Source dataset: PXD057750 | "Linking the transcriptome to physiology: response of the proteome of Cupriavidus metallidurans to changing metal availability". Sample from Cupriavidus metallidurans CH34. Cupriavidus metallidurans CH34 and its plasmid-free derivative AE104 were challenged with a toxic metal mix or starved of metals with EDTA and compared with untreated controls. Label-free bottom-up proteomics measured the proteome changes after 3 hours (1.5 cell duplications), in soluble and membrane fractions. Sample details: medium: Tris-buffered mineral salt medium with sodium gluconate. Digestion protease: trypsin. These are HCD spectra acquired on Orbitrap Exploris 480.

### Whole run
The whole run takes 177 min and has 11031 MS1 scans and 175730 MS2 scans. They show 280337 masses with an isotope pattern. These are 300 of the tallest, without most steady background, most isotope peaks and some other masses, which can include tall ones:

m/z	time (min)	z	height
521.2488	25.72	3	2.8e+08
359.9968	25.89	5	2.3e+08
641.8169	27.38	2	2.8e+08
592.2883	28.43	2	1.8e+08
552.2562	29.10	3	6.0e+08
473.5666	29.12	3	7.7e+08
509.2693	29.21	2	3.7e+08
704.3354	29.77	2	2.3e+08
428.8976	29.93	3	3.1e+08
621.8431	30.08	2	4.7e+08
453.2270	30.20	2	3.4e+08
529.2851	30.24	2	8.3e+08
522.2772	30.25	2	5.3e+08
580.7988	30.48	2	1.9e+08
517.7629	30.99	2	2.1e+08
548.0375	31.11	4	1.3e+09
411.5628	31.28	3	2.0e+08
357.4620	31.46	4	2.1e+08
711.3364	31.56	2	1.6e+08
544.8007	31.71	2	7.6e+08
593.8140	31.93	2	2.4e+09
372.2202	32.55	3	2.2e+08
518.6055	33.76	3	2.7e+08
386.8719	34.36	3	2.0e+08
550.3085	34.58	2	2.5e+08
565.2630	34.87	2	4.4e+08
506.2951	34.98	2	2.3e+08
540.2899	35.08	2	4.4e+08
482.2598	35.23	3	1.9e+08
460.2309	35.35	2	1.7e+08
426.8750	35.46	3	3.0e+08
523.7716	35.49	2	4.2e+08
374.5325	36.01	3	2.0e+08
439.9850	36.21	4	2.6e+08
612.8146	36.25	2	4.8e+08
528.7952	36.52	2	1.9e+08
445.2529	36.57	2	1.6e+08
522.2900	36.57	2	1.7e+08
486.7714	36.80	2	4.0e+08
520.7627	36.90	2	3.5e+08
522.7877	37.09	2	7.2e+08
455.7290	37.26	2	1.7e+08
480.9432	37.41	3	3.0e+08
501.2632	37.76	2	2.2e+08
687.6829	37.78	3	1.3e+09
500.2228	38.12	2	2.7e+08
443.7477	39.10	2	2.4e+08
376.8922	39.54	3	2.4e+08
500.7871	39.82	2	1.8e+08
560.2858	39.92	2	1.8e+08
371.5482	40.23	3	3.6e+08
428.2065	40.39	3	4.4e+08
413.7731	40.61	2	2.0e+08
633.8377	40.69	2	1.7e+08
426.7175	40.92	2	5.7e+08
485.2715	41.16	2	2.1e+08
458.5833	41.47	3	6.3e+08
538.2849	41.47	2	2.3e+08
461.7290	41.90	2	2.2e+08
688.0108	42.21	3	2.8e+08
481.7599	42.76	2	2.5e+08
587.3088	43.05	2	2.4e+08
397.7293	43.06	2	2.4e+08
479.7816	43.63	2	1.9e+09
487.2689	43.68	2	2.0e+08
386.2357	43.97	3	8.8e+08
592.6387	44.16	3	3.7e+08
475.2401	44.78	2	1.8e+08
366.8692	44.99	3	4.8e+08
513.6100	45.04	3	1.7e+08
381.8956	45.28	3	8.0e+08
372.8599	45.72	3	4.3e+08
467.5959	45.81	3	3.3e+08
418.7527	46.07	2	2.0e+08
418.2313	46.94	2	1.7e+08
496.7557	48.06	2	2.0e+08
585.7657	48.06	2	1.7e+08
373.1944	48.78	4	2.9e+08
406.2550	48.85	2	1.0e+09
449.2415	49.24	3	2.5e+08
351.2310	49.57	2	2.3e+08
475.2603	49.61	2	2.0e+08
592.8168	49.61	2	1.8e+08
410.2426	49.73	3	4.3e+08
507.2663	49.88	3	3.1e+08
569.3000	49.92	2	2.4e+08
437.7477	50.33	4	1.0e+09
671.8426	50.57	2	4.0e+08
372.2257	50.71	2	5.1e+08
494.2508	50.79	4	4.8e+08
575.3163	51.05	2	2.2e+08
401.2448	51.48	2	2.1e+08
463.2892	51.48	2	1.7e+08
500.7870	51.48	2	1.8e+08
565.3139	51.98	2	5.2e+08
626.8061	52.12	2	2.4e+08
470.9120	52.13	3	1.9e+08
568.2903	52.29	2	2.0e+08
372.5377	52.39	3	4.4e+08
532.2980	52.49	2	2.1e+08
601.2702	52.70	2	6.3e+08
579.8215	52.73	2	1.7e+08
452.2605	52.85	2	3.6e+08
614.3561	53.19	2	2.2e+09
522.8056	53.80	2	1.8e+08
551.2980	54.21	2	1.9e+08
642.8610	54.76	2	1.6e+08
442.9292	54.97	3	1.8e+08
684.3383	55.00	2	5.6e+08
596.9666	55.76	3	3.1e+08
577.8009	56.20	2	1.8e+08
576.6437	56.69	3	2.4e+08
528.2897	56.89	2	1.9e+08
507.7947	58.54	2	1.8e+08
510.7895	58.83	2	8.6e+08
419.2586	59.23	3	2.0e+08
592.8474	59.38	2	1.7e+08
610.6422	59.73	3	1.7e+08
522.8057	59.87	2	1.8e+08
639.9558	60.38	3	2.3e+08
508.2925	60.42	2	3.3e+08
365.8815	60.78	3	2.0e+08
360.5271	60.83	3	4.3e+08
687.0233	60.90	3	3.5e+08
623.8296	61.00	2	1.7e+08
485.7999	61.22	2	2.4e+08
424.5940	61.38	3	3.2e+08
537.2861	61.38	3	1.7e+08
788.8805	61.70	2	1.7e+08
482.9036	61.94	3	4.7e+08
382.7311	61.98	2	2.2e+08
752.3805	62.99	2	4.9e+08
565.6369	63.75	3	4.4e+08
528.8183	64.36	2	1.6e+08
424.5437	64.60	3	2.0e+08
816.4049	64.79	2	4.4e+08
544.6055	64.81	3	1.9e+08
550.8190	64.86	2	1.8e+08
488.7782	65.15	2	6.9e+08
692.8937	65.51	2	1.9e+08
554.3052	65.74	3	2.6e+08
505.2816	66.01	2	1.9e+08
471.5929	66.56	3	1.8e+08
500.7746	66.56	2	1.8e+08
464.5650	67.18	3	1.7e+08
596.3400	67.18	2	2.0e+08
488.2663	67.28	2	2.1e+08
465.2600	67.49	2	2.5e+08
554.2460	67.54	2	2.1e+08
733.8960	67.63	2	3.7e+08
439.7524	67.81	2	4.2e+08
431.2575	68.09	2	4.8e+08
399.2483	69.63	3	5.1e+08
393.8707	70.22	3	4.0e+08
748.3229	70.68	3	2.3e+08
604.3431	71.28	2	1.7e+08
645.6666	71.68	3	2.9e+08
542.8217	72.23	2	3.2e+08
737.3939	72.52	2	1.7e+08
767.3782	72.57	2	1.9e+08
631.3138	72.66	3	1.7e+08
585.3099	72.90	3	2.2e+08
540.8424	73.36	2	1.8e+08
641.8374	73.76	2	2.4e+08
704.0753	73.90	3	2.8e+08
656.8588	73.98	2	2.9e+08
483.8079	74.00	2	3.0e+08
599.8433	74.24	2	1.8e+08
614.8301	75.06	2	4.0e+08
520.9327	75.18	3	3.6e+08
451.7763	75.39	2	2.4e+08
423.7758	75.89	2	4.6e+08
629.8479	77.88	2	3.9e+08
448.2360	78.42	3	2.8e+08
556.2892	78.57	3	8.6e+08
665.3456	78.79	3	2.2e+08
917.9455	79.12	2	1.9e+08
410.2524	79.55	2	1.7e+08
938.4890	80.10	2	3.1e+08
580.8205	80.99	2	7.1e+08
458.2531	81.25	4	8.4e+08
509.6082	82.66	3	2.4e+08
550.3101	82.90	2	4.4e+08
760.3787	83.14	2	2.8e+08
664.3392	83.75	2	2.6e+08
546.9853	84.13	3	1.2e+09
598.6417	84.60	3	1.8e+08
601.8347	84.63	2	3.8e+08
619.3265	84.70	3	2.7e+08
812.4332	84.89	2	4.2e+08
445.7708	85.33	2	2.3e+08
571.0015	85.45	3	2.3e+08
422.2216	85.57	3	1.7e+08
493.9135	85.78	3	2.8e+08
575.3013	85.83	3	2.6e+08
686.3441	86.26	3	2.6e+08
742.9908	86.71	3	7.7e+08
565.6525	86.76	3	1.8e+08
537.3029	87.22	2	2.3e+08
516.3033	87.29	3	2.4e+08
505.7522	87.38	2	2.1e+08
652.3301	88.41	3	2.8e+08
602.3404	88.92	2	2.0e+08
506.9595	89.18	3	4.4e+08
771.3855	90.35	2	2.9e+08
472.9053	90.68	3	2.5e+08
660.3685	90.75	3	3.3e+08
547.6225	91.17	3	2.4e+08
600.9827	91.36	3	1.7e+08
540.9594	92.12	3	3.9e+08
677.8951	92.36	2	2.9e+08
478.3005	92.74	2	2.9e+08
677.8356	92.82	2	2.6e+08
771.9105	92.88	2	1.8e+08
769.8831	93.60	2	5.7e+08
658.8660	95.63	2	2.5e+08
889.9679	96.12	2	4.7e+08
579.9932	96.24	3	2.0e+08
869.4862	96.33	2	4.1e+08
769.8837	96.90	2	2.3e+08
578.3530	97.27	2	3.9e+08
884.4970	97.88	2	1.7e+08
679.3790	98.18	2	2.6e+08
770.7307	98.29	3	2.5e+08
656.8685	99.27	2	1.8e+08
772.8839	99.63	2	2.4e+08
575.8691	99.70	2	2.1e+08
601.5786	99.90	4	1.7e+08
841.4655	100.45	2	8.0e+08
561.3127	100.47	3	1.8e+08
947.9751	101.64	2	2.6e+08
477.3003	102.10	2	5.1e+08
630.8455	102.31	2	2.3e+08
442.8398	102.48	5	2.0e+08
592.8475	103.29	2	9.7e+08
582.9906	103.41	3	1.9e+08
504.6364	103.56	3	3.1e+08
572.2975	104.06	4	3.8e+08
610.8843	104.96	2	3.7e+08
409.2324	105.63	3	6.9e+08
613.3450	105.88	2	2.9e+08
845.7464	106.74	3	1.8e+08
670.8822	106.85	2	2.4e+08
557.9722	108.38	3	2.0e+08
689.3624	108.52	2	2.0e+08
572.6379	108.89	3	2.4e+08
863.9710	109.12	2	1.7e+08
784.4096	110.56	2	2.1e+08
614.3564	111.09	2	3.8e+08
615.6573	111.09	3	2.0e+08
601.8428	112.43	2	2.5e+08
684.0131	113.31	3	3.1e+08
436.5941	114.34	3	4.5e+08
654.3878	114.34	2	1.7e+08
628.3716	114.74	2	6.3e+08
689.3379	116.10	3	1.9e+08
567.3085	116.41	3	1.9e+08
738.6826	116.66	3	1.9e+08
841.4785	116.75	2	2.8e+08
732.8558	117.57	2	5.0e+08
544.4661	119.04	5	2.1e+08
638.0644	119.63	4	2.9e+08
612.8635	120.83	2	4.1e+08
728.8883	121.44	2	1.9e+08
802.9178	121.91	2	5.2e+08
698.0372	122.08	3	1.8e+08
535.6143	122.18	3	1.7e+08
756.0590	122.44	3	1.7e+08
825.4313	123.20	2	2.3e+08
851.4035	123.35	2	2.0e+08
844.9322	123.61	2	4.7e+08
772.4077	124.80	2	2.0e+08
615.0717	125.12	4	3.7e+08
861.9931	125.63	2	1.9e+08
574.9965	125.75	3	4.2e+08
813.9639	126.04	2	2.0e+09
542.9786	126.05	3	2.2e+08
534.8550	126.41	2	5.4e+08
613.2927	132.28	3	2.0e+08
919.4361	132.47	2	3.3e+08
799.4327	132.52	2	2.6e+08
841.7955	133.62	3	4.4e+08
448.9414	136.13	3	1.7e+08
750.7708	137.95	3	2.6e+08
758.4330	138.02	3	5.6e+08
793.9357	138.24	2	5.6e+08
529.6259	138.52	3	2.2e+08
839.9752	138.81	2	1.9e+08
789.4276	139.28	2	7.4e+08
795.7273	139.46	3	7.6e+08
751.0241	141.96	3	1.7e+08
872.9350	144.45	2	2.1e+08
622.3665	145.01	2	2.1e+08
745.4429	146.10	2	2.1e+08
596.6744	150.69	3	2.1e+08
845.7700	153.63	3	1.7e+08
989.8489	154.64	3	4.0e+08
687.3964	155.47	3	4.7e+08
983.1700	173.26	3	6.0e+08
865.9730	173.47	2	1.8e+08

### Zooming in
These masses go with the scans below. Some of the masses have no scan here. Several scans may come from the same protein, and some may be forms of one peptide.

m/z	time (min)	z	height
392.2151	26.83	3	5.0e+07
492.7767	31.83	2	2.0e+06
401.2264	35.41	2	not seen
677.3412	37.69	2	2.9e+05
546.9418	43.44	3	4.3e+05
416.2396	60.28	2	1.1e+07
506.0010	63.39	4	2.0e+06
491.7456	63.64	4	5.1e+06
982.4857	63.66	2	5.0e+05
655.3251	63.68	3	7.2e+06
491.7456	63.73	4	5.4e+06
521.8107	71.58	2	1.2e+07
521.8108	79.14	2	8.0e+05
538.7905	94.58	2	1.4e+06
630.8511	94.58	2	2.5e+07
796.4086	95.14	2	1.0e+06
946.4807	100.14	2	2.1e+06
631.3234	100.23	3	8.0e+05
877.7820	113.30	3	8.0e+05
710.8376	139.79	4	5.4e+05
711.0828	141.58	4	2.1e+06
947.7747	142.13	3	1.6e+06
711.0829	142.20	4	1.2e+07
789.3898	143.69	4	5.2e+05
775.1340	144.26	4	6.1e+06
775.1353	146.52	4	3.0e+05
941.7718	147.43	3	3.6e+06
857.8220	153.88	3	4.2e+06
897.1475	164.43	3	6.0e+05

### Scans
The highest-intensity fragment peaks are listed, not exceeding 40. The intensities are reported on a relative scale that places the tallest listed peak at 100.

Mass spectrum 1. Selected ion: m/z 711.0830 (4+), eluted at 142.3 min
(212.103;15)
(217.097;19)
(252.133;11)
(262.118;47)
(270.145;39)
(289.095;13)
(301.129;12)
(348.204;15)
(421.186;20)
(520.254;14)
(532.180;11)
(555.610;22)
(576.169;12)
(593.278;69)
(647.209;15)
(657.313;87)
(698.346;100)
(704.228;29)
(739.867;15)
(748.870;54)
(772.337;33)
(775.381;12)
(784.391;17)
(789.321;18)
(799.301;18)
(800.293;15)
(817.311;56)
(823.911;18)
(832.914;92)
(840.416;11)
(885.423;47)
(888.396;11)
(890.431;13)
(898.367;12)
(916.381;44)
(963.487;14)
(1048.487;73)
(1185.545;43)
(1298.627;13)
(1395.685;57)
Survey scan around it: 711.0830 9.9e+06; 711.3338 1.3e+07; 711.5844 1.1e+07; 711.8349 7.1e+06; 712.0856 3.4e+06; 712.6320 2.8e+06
Candidates, best first:
  DN[+0.9840]GC[+57.0215]QAGLVFNPATPLHYLDHVMDR: fairly high
Protein: Ribulose-phosphate 3-epimerase (cbbE2, Q1LIH8)
Assigned peaks:
| m/z | ion |
|---|---|
| 698.346 | y11^2 |
| 832.914 | y14^2 |
| 657.313 | y5 |
| 1048.487 | y8 |
| 593.278 | y9^2 |
| 1395.685 | y11 |
| 817.311 | b8 |
| 748.870 | y12^2 |
| 885.423 | y7 |
| 262.118 | internal FN |
| 916.381 | b9 |
| 1185.545 | y9 |
| 270.145 | internal PAT |
| 772.337 | y6 |
| 704.228 | b7 |
| 555.610 | y14^3 |
| 421.186 | y3 |
| 823.911 | y14-H2O^2 |
| 799.301 | b8-H2O |
| 789.321 | a8 |
| 784.391 | y13^2 |
| 212.103 | internal NP |
| 800.293 | b8-NH3 |
| 739.867 | y12-H2O^2 |
| 348.204 | internal PLH |
| 647.209 | b6 |
| 520.254 | y4 |
| 1298.627 | y10 |
| 289.095 | internal C[+57.0215]Q |
| 301.129 | internal HY |
| 775.381 | y13-H2O^2 |
| 576.169 | b5 |
| 898.367 | b9-H2O |
| 252.133 | internal PAT-H2O |

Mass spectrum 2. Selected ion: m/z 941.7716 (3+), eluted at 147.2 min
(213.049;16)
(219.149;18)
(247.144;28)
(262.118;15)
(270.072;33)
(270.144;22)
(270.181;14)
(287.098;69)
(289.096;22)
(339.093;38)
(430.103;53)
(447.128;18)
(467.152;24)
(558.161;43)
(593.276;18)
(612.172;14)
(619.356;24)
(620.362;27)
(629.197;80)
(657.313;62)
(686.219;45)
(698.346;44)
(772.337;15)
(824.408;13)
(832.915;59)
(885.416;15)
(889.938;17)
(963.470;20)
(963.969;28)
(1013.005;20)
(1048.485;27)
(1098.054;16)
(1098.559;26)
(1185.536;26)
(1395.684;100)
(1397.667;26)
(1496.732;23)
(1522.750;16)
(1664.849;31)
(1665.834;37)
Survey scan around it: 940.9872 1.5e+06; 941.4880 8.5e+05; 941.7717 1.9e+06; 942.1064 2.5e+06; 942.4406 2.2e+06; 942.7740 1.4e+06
Candidates, best first: none found

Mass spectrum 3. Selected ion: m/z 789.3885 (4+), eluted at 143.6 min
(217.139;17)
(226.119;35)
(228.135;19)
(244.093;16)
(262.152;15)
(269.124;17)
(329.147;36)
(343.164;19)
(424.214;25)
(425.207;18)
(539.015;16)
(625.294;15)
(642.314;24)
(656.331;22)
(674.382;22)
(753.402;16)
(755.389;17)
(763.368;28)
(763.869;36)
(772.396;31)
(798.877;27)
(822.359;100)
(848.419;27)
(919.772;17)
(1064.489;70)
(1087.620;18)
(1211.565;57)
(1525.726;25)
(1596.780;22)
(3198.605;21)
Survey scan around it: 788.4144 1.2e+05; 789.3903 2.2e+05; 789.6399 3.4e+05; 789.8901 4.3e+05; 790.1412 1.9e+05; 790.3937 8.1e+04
Candidates, best first:
  VDNIAEIAAAGADTFVAGSAVFGK[+57.0215]PDADGGYK: low
Protein: Ribulose-phosphate 3-epimerase (cbbE2, Q1LIH8), if the peptide is right
Assigned peaks:
| m/z | ion |
|---|---|
| 822.359 | y8 |
| 1064.489 | y10 |
| 1211.565 | y11 |
| 763.869 | y15^2 13C |
| 329.147 | b3 |
| 763.368 | y15^2 |
| 798.877 | y16^2 |
| 848.419 | y17^2 |
| 424.214 | y4 |
| 1525.726 | y15 |
| 642.314 | b6 |
| 1596.780 | y16 |
| 228.135 | internal NI |
| 425.207 | b4-NH3 |
| 755.389 | b7 |
| 244.093 | internal GAD |
| 625.294 | b6-NH3 |

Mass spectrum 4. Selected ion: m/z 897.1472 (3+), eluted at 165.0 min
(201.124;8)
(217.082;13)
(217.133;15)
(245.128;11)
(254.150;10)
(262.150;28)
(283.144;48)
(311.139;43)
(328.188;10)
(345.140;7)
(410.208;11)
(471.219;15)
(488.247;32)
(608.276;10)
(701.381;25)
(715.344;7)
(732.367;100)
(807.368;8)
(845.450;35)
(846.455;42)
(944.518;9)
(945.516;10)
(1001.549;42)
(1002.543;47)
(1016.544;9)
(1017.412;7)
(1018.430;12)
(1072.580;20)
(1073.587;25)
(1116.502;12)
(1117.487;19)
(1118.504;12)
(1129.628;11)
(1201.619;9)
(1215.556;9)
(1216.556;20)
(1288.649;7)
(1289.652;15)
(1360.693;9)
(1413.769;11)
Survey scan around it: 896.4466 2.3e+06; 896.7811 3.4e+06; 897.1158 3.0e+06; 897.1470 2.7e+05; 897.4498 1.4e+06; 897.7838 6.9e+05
Candidates, best first:
  LDVILLMSVNPGFGGQSFIPETLNK: low
Protein: Ribulose-phosphate 3-epimerase (cbbE2, Q1LIH8), if the peptide is right
Assigned peaks:
| m/z | ion |
|---|---|
| 701.381 | y6 |
| 328.188 | b3 |
| 945.516 | y8-NH3 13C |
| 944.518 | y8-NH3 |
| 201.124 | a2 |
Probably mixed in: FYVTEDDFVVLASEAGVLPFPESR/3 at m/z 896.45, with y2 262.150, b2 311.139, b3 410.208, y4 488.247, y6 732.367, y7 845.450, y10 1072.580, y11 1201.619, b10 1215.556, y12 1288.649

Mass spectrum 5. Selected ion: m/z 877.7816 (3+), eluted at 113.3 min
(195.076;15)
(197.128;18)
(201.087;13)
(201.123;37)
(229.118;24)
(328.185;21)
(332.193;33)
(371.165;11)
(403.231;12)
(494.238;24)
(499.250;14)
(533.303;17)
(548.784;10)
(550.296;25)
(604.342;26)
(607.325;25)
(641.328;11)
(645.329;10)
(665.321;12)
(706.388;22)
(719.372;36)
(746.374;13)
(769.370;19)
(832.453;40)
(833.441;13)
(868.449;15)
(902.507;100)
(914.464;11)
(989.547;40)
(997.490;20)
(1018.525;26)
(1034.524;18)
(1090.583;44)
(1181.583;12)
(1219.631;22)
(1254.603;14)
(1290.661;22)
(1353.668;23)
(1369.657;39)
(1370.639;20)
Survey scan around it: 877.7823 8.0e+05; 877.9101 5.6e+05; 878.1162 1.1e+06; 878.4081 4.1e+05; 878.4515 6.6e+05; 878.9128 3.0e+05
Candidates, best first:
  IDVANQQVEVSSAAETSPVVLGFDR: high
Protein: FAD-dependent pyridine nucleotide-disulphide oxidoreductase (Rmet_4310, Q1LFA0)
Assigned peaks:
| m/z | ion |
|---|---|
| 902.507 | y8 |
| 1090.583 | y10 |
| 989.547 | y9 |
| 201.123 | a2 |
| 607.325 | y5 |
| 494.238 | y4 |
| 229.118 | b2 |
| 1290.661 | y12 |
| 706.388 | y6 |
| 1219.631 | y11 |
| 328.185 | b3 |
| 997.490 | b9 |
| 769.370 | b7 |
| 197.128 | internal PV |
| 868.449 | b8 |
| 201.087 | internal AE |
| 403.231 | y7^2 |
| 371.165 | internal NQQ |
| 641.328 | b6 |

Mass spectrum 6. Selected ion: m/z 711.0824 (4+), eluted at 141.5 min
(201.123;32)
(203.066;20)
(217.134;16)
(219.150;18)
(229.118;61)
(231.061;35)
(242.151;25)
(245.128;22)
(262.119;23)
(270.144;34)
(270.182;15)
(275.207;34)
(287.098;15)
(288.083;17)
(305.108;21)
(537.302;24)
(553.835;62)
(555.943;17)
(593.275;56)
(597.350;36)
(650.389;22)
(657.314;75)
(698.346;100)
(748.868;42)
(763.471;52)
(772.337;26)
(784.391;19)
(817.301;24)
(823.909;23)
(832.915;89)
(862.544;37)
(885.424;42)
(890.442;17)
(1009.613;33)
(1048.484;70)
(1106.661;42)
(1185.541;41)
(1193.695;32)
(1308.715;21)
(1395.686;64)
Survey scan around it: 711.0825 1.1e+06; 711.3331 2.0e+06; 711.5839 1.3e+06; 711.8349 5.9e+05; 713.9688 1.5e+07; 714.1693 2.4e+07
Same precursor as scan 1. Shared peaks include scan 1's y8, y9, y9^2, y11, y11^2, y12^2, y13^2 and y14^2.
Candidates, best first:
  DN[+0.9840]GC[+57.0215]QAGLVFNPATPLHYLDHVMDR: fairly high
Protein: Ribulose-phosphate 3-epimerase (cbbE2, Q1LIH8)
Assigned peaks:
| m/z | ion |
|---|---|
| 698.346 | y11^2 |
| 832.915 | y14^2 |
| 657.314 | y5 |
| 1048.484 | y8 |
| 1395.686 | y11 |
| 229.118 | internal LD |
| 593.275 | y9^2 |
| 885.424 | y7 |
| 748.868 | y12^2 |
| 1185.541 | y9 |
| 231.061 | b2 |
| 270.144 | internal PAT |
| 201.123 | internal LD-CO |
| 772.337 | y6 |
| 242.151 | internal AGL |
| 262.119 | internal FN |
| 823.909 | y14-H2O^2 |
| 203.066 | a2 |
| 784.391 | y13^2 |
| 288.083 | b3 |
| 270.182 | internal GLV |

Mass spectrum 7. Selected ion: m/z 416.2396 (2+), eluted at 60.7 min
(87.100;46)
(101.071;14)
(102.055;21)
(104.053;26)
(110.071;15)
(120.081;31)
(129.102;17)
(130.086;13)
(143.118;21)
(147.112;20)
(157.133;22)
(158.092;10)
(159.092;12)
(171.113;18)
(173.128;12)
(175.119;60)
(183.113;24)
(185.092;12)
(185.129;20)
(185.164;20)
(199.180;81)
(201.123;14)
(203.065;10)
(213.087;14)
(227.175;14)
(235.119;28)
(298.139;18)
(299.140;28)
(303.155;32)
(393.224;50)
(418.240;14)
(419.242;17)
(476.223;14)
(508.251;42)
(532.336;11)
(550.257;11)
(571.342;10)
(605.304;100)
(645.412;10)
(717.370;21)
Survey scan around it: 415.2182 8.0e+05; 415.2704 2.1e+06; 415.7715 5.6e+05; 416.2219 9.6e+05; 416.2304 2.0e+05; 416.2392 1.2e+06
Candidates, best first:
  IIPDFAR: fairly high
Protein: Ribulose-phosphate 3-epimerase (cbbE2, Q1LIH8)
Assigned peaks:
| m/z | ion |
|---|---|
| 605.304 | y5 |
| 199.180 | a2 |
| 175.119 | y1 |
| 393.224 | y3 |
| 508.251 | y4 |
| 303.155 | y5^2 |
| 120.081 | F immonium |
| 227.175 | b2 |
| 213.087 | internal PD |
| 185.092 | internal PD-CO |
| 158.092 | y1-NH3 |

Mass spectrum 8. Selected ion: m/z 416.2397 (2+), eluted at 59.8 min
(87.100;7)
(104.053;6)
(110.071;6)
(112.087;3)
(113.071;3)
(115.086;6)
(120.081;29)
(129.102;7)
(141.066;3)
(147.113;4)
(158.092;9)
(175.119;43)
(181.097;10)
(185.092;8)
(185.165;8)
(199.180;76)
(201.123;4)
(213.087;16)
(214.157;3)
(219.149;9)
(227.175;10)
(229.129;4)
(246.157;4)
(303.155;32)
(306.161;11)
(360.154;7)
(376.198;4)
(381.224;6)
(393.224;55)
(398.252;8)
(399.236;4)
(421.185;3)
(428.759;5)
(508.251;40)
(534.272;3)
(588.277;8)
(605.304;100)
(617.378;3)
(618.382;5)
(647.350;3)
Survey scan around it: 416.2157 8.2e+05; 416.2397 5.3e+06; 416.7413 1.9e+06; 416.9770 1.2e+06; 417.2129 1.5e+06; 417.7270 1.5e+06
Same precursor as scan 7. Recurring here: scan 7's b2, y1, y3, y4, y5 and y5^2.
Candidates, best first:
  IIPDFAR: high
Protein: Ribulose-phosphate 3-epimerase (cbbE2, Q1LIH8)
Assigned peaks:
| m/z | ion |
|---|---|
| 605.304 | y5 |
| 199.180 | a2 |
| 393.224 | y3 |
| 175.119 | y1 |
| 508.251 | y4 |
| 303.155 | y5^2 |
| 120.081 | F immonium |
| 213.087 | internal PD |
| 227.175 | b2 |
| 158.092 | y1-NH3 |
| 185.092 | internal PD-CO |
| 588.277 | y5-NH3 |
| 360.154 | internal PDF |
| 246.157 | y2 |
| 376.198 | y3-NH3 |
| 229.129 | y2-NH3 |
| 112.087 | R-NH3 immonium |

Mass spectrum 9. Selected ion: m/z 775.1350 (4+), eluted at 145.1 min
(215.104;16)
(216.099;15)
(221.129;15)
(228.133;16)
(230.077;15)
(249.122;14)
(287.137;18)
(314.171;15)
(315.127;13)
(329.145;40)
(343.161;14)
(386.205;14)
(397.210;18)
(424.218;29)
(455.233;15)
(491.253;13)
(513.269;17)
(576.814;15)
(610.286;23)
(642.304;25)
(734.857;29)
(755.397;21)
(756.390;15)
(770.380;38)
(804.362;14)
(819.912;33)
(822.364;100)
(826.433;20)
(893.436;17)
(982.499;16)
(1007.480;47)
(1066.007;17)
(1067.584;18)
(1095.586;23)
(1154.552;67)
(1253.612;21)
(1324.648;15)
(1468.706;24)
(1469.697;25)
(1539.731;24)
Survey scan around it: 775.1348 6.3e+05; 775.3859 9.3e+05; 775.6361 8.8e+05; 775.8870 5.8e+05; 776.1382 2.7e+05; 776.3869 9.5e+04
Candidates, best first:
  VDNIAEIAAAGADTFVAGSAVFGKPDADGGYK: high
Protein: Ribulose-phosphate 3-epimerase (cbbE2, Q1LIH8)
Assigned peaks:
| m/z | ion |
|---|---|
| 822.364 | y8 |
| 1154.552 | y11 |
| 1007.480 | y10 |
| 329.145 | b3 |
| 770.380 | y16^2 |
| 819.912 | y17^2 |
| 734.857 | y15^2 |
| 424.218 | y4 |
| 642.304 | b6 |
| 1469.697 | y15 13C |
| 1468.706 | y15 |
| 1539.731 | y16 |
| 610.286 | y6 |
| 755.397 | b7 |
| 1253.612 | y12 |
| 826.433 | b8 |
| 287.137 | internal AGSA |
| 893.436 | y18^2 |
| 513.269 | b5 |
| 215.104 | b2 |
| 228.133 | internal NI |
| 216.099 | internal AGS |
| 314.171 | internal IAE |
| 1324.648 | y13 |
| 230.077 | internal DN |
| 221.129 | internal TF-CO |
| 804.362 | y8-H2O |
| 249.122 | internal TF |
| 343.161 | internal DNI |

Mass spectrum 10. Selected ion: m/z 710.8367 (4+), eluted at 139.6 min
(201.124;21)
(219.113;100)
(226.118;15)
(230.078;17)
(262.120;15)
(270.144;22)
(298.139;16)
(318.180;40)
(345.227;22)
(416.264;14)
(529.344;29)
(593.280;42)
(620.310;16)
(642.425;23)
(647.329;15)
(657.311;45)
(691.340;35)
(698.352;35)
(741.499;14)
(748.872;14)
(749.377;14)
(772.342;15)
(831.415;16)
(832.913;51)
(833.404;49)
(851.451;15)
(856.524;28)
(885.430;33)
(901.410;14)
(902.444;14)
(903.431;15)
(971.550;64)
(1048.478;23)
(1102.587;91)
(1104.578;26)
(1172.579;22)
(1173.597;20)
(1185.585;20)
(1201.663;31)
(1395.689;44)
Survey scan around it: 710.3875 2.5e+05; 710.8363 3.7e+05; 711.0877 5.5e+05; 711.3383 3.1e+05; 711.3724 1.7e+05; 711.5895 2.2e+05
Against scan 6, the neutral mass is about 0.98 Da lighter. Shared peaks include scan 6's y6, y7, y8, y9^2, y11, y11^2, y12^2 and y14^2. Shifted by that mass: scan 6's b2 to 230.078.
Candidates, best first:
  DNGC[+57.0215]QAGLVFNPATPLHYLDHVMDR: fairly high
Protein: Ribulose-phosphate 3-epimerase (cbbE2, Q1LIH8)
Assigned peaks:
| m/z | ion |
|---|---|
| 832.913 | y14^2 |
| 657.311 | y5 |
| 1395.689 | y11 |
| 593.280 | y9^2 |
| 698.352 | y11^2 |
| 885.430 | y7 |
| 1048.478 | y8 |
| 270.144 | internal PAT |
| 230.078 | b2 |
| 772.342 | y6 |
| 749.377 | y12^2 13C |
| 748.872 | y12^2 |

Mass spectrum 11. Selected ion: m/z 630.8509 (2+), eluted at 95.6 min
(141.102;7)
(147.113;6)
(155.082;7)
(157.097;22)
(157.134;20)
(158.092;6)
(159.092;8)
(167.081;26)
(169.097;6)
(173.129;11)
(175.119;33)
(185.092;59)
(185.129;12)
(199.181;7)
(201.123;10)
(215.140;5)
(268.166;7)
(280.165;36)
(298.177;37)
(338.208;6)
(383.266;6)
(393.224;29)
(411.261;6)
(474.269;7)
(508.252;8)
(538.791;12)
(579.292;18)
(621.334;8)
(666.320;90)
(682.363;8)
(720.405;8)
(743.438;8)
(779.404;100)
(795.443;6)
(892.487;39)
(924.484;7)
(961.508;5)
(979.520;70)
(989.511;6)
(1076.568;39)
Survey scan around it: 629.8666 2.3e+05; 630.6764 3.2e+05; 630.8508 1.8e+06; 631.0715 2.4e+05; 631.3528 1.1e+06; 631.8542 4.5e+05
Candidates, best first:
  IAPSILSADFAR: high
Protein: Ribulose-phosphate 3-epimerase (cbbE2, Q1LIH8)
Assigned peaks:
| m/z | ion |
|---|---|
| 779.404 | y7 |
| 666.320 | y6 |
| 979.520 | y9 |
| 185.092 | internal PS |
| 892.487 | y8 |
| 1076.568 | y10 |
| 298.177 | internal PSI |
| 280.165 | internal PSI-H2O |
| 175.119 | y1 |
| 393.224 | y3 |
| 167.081 | internal PS-H2O |
| 157.097 | internal PS-CO |
| 157.134 | a2 |
| 579.292 | y5 |
| 185.129 | b2 |
| 538.791 | y10^2 |
| 173.129 | internal SI-CO |
| 201.123 | internal SI |
| 508.252 | y4 |
| 141.102 | internal AP-CO |
| 411.261 | internal PSIL |
| 158.092 | y1-NH3 |
| 169.097 | internal AP |
| 961.508 | y9-H2O |

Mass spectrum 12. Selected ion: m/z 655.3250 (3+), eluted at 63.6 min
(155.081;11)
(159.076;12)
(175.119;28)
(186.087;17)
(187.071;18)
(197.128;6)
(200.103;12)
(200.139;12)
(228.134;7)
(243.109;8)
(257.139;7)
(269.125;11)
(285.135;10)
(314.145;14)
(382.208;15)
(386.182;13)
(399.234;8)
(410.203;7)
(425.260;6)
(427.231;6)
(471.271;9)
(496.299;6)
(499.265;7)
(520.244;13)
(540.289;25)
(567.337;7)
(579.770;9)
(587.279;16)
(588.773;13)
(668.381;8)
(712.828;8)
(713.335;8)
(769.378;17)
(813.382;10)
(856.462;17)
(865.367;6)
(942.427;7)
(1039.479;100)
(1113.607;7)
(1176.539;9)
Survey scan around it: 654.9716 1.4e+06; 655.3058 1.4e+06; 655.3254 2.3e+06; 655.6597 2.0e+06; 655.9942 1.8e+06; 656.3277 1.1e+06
Candidates, best first:
  AGANIITFHPEASDHIDR: high
Protein: Ribulose-phosphate 3-epimerase (cbbE2, Q1LIH8)
Assigned peaks:
| m/z | ion |
|---|---|
| 1039.479 | y9 |
| 175.119 | y1 |
| 540.289 | y4 |
| 186.087 | internal AN |
| 769.378 | y13^2 |
| 314.145 | b4 |
| 520.244 | y9^2 |
| 386.182 | internal TFH |
| 588.773 | y10^2 |
| 200.139 | internal NI-CO |
| 159.076 | internal AS |
| 200.103 | b3 |
| 285.135 | internal FH |
| 813.382 | y7 |
| 1176.539 | y10 |
| 579.770 | y10-H2O^2 |
| 713.335 | y12^2 13C |
| 243.109 | internal GAN |
| 712.828 | y12^2 |
| 399.234 | a5 |
| 257.139 | internal FH-CO |
| 228.134 | internal NI |
| 499.265 | internal ITFH |
| 942.427 | y8 |
| 410.203 | b5-NH3 |
| 427.231 | b5 |
Probably mixed in: GEADGM[+15.9949]IC[+57.0215]GTVSTTAAHLR/3 at m/z 654.97, with b2 187.071, y3 425.260, y4 496.299, y5 567.337, y6 668.381, y8 856.462, y11 1113.607

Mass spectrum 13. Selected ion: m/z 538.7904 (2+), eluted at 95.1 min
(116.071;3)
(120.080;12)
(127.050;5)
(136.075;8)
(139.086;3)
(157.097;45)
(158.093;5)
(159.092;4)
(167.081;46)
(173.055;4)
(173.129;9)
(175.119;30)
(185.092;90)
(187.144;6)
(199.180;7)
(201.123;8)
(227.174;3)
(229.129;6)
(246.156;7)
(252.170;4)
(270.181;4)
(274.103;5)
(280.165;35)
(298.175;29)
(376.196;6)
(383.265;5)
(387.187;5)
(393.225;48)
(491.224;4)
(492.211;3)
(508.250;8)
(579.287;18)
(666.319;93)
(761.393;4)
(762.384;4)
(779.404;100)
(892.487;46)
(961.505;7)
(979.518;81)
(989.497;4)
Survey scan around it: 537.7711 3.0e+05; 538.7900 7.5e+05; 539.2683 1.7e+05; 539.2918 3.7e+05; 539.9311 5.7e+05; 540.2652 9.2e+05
Compared with scan 11, the neutral mass is about 184.12 Da lighter. The two peak together, so the shorter may have broken off the longer in the ion source. The peaks in common include that scan's y1, y3, y4, y5, y6, y7, y8 and y9.
Candidates, best first:
  PSILSADFAR: high
Protein: Ribulose-phosphate 3-epimerase (cbbE2, Q1LIH8)
Assigned peaks:
| m/z | ion |
|---|---|
| 779.404 | y7 |
| 666.319 | y6 |
| 185.092 | b2 |
| 979.518 | y9 |
| 393.225 | y3 |
| 167.081 | b2-H2O |
| 892.487 | y8 |
| 157.097 | a2 |
| 280.165 | b3-H2O |
| 175.119 | y1 |
| 298.175 | b3 |
| 579.287 | y5 |
| 120.080 | F immonium |
| 173.129 | internal SI-CO |
| 508.250 | y4 |
| 201.123 | internal SI |
| 246.156 | y2 |
| 199.180 | internal IL-CO |
| 961.505 | y9-H2O |
| 229.129 | y2-NH3 |
| 376.196 | y3-NH3 |
| 274.103 | internal SAD |
| 387.187 | internal LSAD |
| 158.093 | y1-NH3 |
| 762.384 | y7-NH3 |
| 761.393 | y7-H2O |
| 270.181 | a3 |
| 491.224 | y4-NH3 |
| 227.174 | internal IL |

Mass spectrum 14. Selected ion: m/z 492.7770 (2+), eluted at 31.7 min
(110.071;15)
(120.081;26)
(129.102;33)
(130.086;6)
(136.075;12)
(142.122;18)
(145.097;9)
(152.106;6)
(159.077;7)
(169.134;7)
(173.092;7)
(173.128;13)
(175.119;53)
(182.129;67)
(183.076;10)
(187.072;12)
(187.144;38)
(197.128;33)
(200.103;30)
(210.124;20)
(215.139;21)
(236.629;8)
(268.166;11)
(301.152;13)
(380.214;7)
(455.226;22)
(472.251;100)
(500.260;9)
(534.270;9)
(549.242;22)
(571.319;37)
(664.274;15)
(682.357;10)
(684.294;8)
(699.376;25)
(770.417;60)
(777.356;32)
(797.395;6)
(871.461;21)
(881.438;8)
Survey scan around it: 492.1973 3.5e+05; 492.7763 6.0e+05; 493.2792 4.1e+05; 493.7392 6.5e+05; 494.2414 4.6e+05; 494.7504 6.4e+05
Candidates, best first:
  LTAQVPAER: high
Protein: FAD-dependent pyridine nucleotide-disulphide oxidoreductase (Rmet_4310, Q1LFA0)
Assigned peaks:
| m/z | ion |
|---|---|
| 472.251 | y4 |
| 770.417 | y7 |
| 175.119 | y1 |
| 187.144 | a2 |
| 571.319 | y5 |
| 197.128 | b2-H2O |
| 200.103 | internal AQ |
| 699.376 | y6 |
| 455.226 | y4-NH3 |
| 871.461 | y8 |
| 215.139 | b2 |
| 301.152 | internal TAQ |
| 268.166 | b3-H2O |
| 682.357 | y6-NH3 |
| 145.097 | internal TA-CO |
| 236.629 | y4^2 |
| 173.092 | internal TA |

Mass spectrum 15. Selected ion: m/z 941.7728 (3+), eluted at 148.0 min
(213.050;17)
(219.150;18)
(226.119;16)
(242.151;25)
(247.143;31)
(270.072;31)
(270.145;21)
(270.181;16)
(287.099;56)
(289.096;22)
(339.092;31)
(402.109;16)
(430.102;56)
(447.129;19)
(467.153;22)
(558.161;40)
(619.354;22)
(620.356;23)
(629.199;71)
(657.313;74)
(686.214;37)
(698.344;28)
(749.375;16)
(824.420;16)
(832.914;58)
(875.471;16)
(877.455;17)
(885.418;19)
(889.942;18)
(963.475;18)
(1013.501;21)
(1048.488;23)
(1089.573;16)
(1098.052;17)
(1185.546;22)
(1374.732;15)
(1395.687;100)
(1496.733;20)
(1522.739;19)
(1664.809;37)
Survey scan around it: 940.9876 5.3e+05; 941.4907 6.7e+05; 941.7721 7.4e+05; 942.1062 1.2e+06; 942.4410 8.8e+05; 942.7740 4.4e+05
Candidates, best first: no confident match

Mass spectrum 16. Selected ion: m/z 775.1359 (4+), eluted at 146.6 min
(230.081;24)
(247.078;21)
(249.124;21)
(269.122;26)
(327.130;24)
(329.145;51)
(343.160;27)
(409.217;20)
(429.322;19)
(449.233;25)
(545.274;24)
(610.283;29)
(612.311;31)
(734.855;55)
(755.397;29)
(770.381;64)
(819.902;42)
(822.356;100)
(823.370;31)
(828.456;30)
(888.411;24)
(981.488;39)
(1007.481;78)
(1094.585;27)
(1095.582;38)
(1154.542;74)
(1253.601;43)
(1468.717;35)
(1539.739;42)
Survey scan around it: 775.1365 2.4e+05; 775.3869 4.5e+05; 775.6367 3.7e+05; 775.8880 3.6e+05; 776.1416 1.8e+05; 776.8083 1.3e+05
The same precursor as scan 9, but 2 min later. The peaks in common include that scan's y10, y11, y12, y15, y15^2, y16, y16^2 and y17^2.
Candidates, best first:
  VDNIAEIAAAGADTFVAGSAVFGKPDADGGYK: fairly high
Protein: Ribulose-phosphate 3-epimerase (cbbE2, Q1LIH8)
Assigned peaks:
| m/z | ion |
|---|---|
| 822.356 | y8 |
| 1007.481 | y10 |
| 1154.542 | y11 |
| 770.381 | y16^2 |
| 734.855 | y15^2 |
| 329.145 | b3 |
| 1253.601 | y12 |
| 819.902 | y17^2 |
| 1539.739 | y16 |
| 1468.717 | y15 |
| 610.283 | y6 |
| 755.397 | b7 |
| 343.160 | internal DNI |
| 249.124 | internal TF |

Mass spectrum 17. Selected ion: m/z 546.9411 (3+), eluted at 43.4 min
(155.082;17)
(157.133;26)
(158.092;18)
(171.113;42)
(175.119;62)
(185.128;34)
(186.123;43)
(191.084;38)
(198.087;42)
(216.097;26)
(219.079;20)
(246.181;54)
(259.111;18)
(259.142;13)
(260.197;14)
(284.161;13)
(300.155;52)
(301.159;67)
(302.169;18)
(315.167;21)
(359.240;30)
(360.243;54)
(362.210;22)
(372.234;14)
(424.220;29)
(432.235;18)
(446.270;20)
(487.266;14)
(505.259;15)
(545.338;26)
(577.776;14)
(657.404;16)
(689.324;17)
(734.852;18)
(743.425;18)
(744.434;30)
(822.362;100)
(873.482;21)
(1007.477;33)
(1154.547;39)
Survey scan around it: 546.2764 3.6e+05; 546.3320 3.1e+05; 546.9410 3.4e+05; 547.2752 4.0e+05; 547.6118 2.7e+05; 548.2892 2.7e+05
Compared with scan 9, the neutral mass is about 1458.71 Da lighter. Shared peaks include that scan's y4, y8, y10, y11 and y15^2.
Candidates, best first:
  VAGSAVFGKPDADGGYK: fairly high
Protein: Ribulose-phosphate 3-epimerase (cbbE2, Q1LIH8)
Assigned peaks:
| m/z | ion |
|---|---|
| 822.362 | y8 |
| 198.087 | internal AGS-H2O |
| 171.113 | b2 |
| 1154.547 | y11 |
| 1007.477 | y10 |
| 424.220 | y4 |
| 216.097 | internal AGS |
| 315.167 | b4 |
| 734.852 | y15^2 |
| 577.776 | y11^2 |

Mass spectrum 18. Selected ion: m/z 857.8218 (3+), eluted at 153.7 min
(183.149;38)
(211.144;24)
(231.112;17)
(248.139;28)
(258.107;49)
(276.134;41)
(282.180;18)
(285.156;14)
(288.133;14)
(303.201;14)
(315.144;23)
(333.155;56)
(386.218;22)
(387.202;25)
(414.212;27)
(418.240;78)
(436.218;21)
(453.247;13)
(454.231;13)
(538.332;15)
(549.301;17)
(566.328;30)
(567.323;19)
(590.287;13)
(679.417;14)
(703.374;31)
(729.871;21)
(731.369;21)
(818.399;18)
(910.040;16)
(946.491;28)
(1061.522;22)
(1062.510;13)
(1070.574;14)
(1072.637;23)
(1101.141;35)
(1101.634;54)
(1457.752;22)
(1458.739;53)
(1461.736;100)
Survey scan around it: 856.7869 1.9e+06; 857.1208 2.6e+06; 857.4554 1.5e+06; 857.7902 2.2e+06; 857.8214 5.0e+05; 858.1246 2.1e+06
Candidates, best first:
  AGEIGPDLGAGPRPVIIQALTELGVK: low
Protein: FAD-dependent pyridine nucleotide-disulphide oxidoreductase (Rmet_4310, Q1LFA0), if the peptide is right
Assigned peaks:
| m/z | ion |
|---|---|
| 1101.634 | y22^2 13C |
| 258.107 | b3 |
| 1101.141 | y22^2 |
| 1072.637 | y21^2 |
| 910.040 | y18^2 |
| 303.201 | y3 |

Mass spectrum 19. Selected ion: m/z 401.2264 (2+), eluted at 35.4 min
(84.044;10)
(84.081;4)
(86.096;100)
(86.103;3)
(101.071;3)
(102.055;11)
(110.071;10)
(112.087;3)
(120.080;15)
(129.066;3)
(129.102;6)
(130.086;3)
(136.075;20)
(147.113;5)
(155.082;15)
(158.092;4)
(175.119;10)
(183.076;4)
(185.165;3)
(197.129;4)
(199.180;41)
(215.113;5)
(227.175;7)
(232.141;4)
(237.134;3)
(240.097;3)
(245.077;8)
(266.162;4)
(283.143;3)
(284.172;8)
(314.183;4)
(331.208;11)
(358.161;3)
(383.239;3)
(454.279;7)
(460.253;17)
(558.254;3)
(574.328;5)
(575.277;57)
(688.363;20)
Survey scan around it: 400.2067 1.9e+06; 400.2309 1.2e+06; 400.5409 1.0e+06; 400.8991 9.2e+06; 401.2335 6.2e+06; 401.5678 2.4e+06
Candidates, best first:
  LLDEVGR: high
Protein: FAD-dependent pyridine nucleotide-disulphide oxidoreductase (Rmet_4310, Q1LFA0)
Assigned peaks:
| m/z | ion |
|---|---|
| 86.096 | L/I immonium |
| 575.277 | y5 |
| 199.180 | a2 |
| 688.363 | y6 |
| 460.253 | y4 |
| 331.208 | y3 |
| 102.055 | E immonium |
| 84.044 | E-H2O immonium |
| 175.119 | y1 |
| 245.077 | internal DE |
| 227.175 | b2 |
| 215.113 | y2-NH3 |
| 158.092 | y1-NH3 |
| 232.141 | y2 |
| 314.183 | y3-NH3 |
| 112.087 | R-NH3 immonium |
| 558.254 | y5-NH3 |
| 358.161 | internal LDE |

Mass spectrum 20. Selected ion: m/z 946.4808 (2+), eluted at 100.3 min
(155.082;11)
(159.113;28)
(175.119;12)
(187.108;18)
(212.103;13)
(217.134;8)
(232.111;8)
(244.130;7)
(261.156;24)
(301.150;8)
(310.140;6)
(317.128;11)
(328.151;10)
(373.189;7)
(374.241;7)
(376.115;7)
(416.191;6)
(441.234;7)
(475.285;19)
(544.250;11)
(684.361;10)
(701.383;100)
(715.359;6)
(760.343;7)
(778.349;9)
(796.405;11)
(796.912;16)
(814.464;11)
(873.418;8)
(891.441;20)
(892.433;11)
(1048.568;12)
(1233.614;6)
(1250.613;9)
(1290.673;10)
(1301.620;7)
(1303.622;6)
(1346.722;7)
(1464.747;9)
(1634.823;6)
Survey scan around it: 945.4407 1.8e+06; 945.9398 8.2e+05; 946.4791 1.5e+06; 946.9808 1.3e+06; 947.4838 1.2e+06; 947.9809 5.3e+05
Candidates, best first:
  SVNPGFGGQSFIPETLNK: high
Protein: Ribulose-phosphate 3-epimerase (cbbE2, Q1LIH8)
Assigned peaks:
| m/z | ion |
|---|---|
| 701.383 | y6 |
| 159.113 | a2 |
| 261.156 | y2 |
| 475.285 | y4 |
| 187.108 | b2 |
| 796.912 | y15^2 13C |
| 212.103 | internal NP |
| 1048.568 | y9 |
| 796.405 | y15^2 |
| 544.250 | internal PGFGGQ |
| 155.082 | internal PG |
| 814.464 | y7 |
| 1290.673 | y12 |
| 684.361 | y6-NH3 |
| 328.151 | internal PET |
| 301.150 | b3 |
| 244.130 | y2-NH3 |
| 441.234 | internal IPET |
| 374.241 | y3 |
| 416.191 | internal NPGF |
| 310.140 | internal PET-H2O |

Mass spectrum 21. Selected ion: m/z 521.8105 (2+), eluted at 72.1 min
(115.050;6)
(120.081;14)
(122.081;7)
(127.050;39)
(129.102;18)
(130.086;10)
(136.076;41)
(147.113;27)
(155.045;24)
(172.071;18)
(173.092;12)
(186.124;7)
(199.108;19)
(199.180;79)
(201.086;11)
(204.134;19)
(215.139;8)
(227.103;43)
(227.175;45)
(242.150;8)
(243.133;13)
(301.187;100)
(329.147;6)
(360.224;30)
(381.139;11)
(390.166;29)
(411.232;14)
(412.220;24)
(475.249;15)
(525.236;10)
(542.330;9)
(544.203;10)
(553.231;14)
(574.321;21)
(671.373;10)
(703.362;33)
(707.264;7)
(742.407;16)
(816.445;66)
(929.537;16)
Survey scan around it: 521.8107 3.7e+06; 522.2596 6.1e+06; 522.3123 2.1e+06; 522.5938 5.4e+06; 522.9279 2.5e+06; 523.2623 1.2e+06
Candidates, best first:
  ILLEVDGGVK: high
Protein: Ribulose-phosphate 3-epimerase (cbbE2, Q1LIH8)
Assigned peaks:
| m/z | ion |
|---|---|
| 199.180 | a2 |
| 816.445 | y8 |
| 227.175 | b2 |
| 703.362 | y7 |
| 360.224 | y4 |
| 147.113 | y1 |
| 574.321 | y6 |
| 129.102 | y1-H2O |
| 929.537 | y9 |
| 475.249 | y5 |
| 130.086 | y1-NH3 |
| 329.147 | internal VDGG |

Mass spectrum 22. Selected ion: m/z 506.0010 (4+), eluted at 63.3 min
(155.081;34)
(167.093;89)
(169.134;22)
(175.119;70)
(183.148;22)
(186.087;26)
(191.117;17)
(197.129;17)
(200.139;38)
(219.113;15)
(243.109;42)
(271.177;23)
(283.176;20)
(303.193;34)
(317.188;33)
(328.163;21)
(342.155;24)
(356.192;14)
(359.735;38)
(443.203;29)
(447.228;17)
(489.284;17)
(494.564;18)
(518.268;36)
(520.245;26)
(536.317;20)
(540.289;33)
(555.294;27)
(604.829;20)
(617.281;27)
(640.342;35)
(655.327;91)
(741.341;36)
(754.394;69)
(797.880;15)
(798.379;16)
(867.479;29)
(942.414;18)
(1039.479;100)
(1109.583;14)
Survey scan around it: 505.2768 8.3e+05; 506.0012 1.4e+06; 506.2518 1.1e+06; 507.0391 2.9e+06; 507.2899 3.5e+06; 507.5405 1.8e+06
Candidates, best first:
  AGANIITFH[+57.0215]PEASDHIDR: low
Protein: Ribulose-phosphate 3-epimerase (cbbE2, Q1LIH8), if the peptide is right
Assigned peaks:
| m/z | ion |
|---|---|
| 1039.479 | y9 |
| 655.327 | y5 |
| 175.119 | y1 |
| 243.109 | internal GAN |
| 741.341 | b14^2 |
| 540.289 | y4 |
| 443.203 | internal TFH[+57.0215] |
| 617.281 | y10^2 |
| 520.245 | y9^2 |
| 328.163 | y5^2 |
| 494.564 | y12^3 |
| 942.414 | y8 |
| 798.379 | y13^2 13C |
| 219.113 | y5^3 |
| 797.880 | y13^2 |
| 356.192 | internal GANI |

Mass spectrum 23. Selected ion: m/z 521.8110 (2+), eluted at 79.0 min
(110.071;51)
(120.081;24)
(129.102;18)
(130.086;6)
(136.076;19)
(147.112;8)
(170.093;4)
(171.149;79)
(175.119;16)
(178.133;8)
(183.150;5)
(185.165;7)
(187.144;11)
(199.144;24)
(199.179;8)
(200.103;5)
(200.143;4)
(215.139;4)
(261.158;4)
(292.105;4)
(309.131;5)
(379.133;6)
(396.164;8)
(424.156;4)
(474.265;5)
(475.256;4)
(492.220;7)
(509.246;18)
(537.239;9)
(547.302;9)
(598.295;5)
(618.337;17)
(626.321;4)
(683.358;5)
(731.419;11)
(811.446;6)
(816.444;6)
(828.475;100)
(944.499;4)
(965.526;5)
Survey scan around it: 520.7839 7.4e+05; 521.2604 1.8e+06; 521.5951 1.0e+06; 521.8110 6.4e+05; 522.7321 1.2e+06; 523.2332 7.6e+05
The same precursor as scan 21, but 7 min later. Shared peaks include scan 21's y1, y5 and y8.
Candidates, best first:
  ILLEVDGGVK: fairly high
Protein: Ribulose-phosphate 3-epimerase (cbbE2, Q1LIH8)
Assigned peaks:
| m/z | ion |
|---|---|
| 129.102 | y1-H2O |
| 199.179 | a2 |
| 147.112 | y1 |
| 130.086 | y1-NH3 |
| 816.444 | y8 |
| 475.256 | y5 |
Probably mixed in: VVLDGNHPLAGMALR/3 at m/z 521.62, with y1 175.119, b2 199.144, y5 547.302, y6 618.337, y7 731.419, y8 828.475

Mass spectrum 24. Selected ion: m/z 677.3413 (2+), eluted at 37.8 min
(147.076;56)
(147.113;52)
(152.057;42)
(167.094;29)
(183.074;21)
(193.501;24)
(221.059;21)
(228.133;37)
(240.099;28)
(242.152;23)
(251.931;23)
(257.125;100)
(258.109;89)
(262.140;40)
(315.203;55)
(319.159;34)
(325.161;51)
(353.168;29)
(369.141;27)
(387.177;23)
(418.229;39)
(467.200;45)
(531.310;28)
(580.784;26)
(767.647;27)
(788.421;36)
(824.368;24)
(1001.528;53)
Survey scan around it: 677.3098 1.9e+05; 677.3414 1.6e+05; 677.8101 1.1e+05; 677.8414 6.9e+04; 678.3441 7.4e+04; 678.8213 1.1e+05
Candidates, best first:
  SAGHNVAADLVGDK: high
Protein: FAD-dependent pyridine nucleotide-disulphide oxidoreductase (Rmet_4310, Q1LFA0)
Assigned peaks:
| m/z | ion |
|---|---|
| 258.109 | internal AAD |
| 1001.528 | y10 |
| 147.113 | y1 |
| 467.200 | b5 |
| 262.140 | y2 |
| 418.229 | y4 |
| 788.421 | y8 |
| 319.159 | y3 |
| 531.310 | y5 |
| 242.152 | internal VAA |

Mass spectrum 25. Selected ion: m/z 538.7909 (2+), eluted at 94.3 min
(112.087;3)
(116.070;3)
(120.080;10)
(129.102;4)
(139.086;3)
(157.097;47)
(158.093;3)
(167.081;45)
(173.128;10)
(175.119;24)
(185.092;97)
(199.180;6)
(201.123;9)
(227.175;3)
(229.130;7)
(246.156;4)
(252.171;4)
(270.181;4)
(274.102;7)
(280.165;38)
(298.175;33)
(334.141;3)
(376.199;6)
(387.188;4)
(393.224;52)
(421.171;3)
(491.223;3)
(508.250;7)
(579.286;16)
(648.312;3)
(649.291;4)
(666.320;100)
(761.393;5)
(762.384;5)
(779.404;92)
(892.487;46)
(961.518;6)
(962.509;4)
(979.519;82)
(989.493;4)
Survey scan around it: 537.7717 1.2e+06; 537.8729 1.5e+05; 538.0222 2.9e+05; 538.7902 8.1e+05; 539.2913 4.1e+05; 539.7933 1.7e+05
The same precursor as scan 13. Shared peaks include that scan's y2, y3, y4, y5, y6, y7, y8 and y9.
Candidates, best first:
  PSILSADFAR: high
Protein: Ribulose-phosphate 3-epimerase (cbbE2, Q1LIH8)
Assigned peaks:
| m/z | ion |
|---|---|
| 666.320 | y6 |
| 185.092 | b2 |
| 779.404 | y7 |
| 979.519 | y9 |
| 393.224 | y3 |
| 157.097 | a2 |
| 892.487 | y8 |
| 167.081 | b2-H2O |
| 280.165 | b3-H2O |
| 298.175 | b3 |
| 175.119 | y1 |
| 579.286 | y5 |
| 173.128 | internal SI-CO |
| 120.080 | F immonium |
| 201.123 | internal SI |
| 229.130 | y2-NH3 |
| 508.250 | y4 |
| 274.102 | internal SAD |
| 199.180 | internal IL-CO |
| 376.199 | y3-NH3 |
| 961.518 | y9-H2O |
| 761.393 | y7-H2O |
| 762.384 | y7-NH3 |
| 649.291 | y6-NH3 |
| 246.156 | y2 |
| 387.188 | internal LSAD |
| 270.181 | a3 |
| 334.141 | internal ADF |
| 491.223 | y4-NH3 |
| 112.087 | R-NH3 immonium |
| 421.171 | internal SADF |
| 648.312 | y6-H2O |
| 158.093 | y1-NH3 |
| 227.175 | internal IL |

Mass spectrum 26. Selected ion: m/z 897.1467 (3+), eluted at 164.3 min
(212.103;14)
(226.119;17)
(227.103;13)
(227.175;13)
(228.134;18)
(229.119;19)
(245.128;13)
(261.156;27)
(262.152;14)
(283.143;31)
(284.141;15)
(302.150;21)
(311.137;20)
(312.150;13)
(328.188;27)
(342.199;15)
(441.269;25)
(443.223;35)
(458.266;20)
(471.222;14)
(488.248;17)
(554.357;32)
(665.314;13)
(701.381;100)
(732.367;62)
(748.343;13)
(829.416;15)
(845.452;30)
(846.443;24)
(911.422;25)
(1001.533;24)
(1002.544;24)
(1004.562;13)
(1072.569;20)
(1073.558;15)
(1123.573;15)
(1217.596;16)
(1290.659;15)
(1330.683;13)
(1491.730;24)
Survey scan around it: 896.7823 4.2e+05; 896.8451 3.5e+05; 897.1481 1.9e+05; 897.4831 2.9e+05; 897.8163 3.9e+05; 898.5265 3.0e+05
Against scan 20, this peptide measures about 797.47 Da heavier. The peaks in common include that scan's y2, y6 and y12.
Candidates, best first:
  LDVILLMSVNPGFGGQSFIPETLNK: fairly high
Protein: Ribulose-phosphate 3-epimerase (cbbE2, Q1LIH8)
Assigned peaks:
| m/z | ion |
|---|---|
| 701.381 | y6 |
| 554.357 | b5 |
| 328.188 | b3 |
| 261.156 | y2 |
| 441.269 | b4 |
| 302.150 | internal PGF |
| 458.266 | y4-NH3 |
| 229.119 | b2 |
| 1290.659 | y12 |

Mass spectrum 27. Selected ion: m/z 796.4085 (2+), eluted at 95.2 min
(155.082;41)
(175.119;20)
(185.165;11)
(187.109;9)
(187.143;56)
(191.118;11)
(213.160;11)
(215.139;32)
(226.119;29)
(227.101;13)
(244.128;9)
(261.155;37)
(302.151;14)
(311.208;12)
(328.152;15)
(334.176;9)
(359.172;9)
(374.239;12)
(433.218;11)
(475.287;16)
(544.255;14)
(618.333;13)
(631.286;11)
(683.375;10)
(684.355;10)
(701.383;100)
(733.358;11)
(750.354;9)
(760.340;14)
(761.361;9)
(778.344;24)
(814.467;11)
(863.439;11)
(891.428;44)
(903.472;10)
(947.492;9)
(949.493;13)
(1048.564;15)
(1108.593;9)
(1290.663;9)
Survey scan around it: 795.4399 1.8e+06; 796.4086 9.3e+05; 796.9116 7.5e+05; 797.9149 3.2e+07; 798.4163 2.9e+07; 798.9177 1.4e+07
Against scan 20, this peptide measures about 300.14 Da lighter. Recurring here: that scan's y2, y3, y4, y6, y7, y9 and y12.
Candidates, best first:
  PGFGGQSFIPETLNK: high
Protein: Ribulose-phosphate 3-epimerase (cbbE2, Q1LIH8)
Assigned peaks:
| m/z | ion |
|---|---|
| 701.383 | y6 |
| 187.143 | internal TL-CO |
| 891.428 | b9 |
| 155.082 | b2 |
| 261.155 | y2 |
| 215.139 | internal TL |
| 778.344 | b8 |
| 475.287 | y4 |
| 1048.564 | y9 |
| 328.152 | internal PET |
| 760.340 | b8-H2O |
| 544.255 | b6 |
| 302.151 | b3 |
| 227.101 | internal PE |
| 374.239 | y3 |
| 814.467 | y7 |
| 631.286 | b7 |
| 863.439 | a9 |
| 684.355 | y6-NH3 |
| 683.375 | y6-H2O |
| 244.128 | y2-NH3 |
| 359.172 | b4 |
| 750.354 | a8 |
| 1290.663 | y12 |

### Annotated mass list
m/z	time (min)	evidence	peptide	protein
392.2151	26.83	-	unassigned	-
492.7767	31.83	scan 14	LTAQVPAER	FAD-dependent pyridine nucleotide-disulphide oxidoreductase (Q1LFA0)
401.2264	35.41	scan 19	LLDEVGR	FAD-dependent pyridine nucleotide-disulphide oxidoreductase (Q1LFA0)
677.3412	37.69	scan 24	SAGHNVAADLVGDK	FAD-dependent pyridine nucleotide-disulphide oxidoreductase (Q1LFA0)
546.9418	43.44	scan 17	VAGSAVFGKPDADGGYK	cbbE2
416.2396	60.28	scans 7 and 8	IIPDFAR	cbbE2
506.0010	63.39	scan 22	AGANIITFH[+57.0215]PEASDHIDR (only a guess)	cbbE2, if the peptide is right
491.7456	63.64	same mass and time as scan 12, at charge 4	AGANIITFHPEASDHIDR	cbbE2
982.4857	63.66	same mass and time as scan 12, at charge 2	AGANIITFHPEASDHIDR	cbbE2
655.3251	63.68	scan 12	AGANIITFHPEASDHIDR	cbbE2
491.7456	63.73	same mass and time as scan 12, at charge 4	AGANIITFHPEASDHIDR	cbbE2
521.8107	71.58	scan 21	ILLEVDGGVK	cbbE2
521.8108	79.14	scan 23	ILLEVDGGVK	cbbE2
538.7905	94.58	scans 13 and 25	PSILSADFAR	cbbE2
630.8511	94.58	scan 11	IAPSILSADFAR	cbbE2
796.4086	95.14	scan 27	PGFGGQSFIPETLNK	cbbE2
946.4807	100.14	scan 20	SVNPGFGGQSFIPETLNK	cbbE2
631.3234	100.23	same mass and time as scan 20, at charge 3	SVNPGFGGQSFIPETLNK	cbbE2
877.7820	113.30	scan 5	IDVANQQVEVSSAAETSPVVLGFDR	FAD-dependent pyridine nucleotide-disulphide oxidoreductase (Q1LFA0)
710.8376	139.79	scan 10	DNGC[+57.0215]QAGLVFNPATPLHYLDHVMDR	cbbE2
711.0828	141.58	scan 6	DN[+0.9840]GC[+57.0215]QAGLVFNPATPLHYLDHVMDR	cbbE2
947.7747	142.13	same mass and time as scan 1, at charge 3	DN[+0.9840]GC[+57.0215]QAGLVFNPATPLHYLDHVMDR	cbbE2
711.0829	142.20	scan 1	DN[+0.9840]GC[+57.0215]QAGLVFNPATPLHYLDHVMDR	cbbE2
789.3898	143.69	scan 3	VDNIAEIAAAGADTFVAGSAVFGK[+57.0215]PDADGGYK (only a guess)	cbbE2, if the peptide is right
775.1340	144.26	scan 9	VDNIAEIAAAGADTFVAGSAVFGKPDADGGYK	cbbE2
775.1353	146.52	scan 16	VDNIAEIAAAGADTFVAGSAVFGKPDADGGYK	cbbE2
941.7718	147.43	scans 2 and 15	unassigned	-
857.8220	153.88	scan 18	AGEIGPDLGAGPRPVIIQALTELGVK (uncertain)	FAD-dependent pyridine nucleotide-disulphide oxidoreductase (Q1LFA0), if the peptide is right
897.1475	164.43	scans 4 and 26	LDVILLMSVNPGFGGQSFIPETLNK	cbbE2

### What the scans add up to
- Scans 1, 6, 7, 8, 9, 10, 11, 12, 13, 16, 17, 20, 21, 23, 25, 26 and 27: 11 peptides of Ribulose-phosphate 3-epimerase (cbbE2, Q1LIH8). These scans cover residues 41-52, 111-135, 142-191 and 210-251 of its 266 residues. Scans 3, 4 and 22 may belong here too.
- Scans 5, 14, 19 and 24: 4 peptides of FAD-dependent pyridine nucleotide-disulphide oxidoreductase (Rmet_4310, Q1LFA0). These scans cover residues 24-30, 81-105, 259-267 and 318-331 of its 402 residues. Scan 18 may belong here too.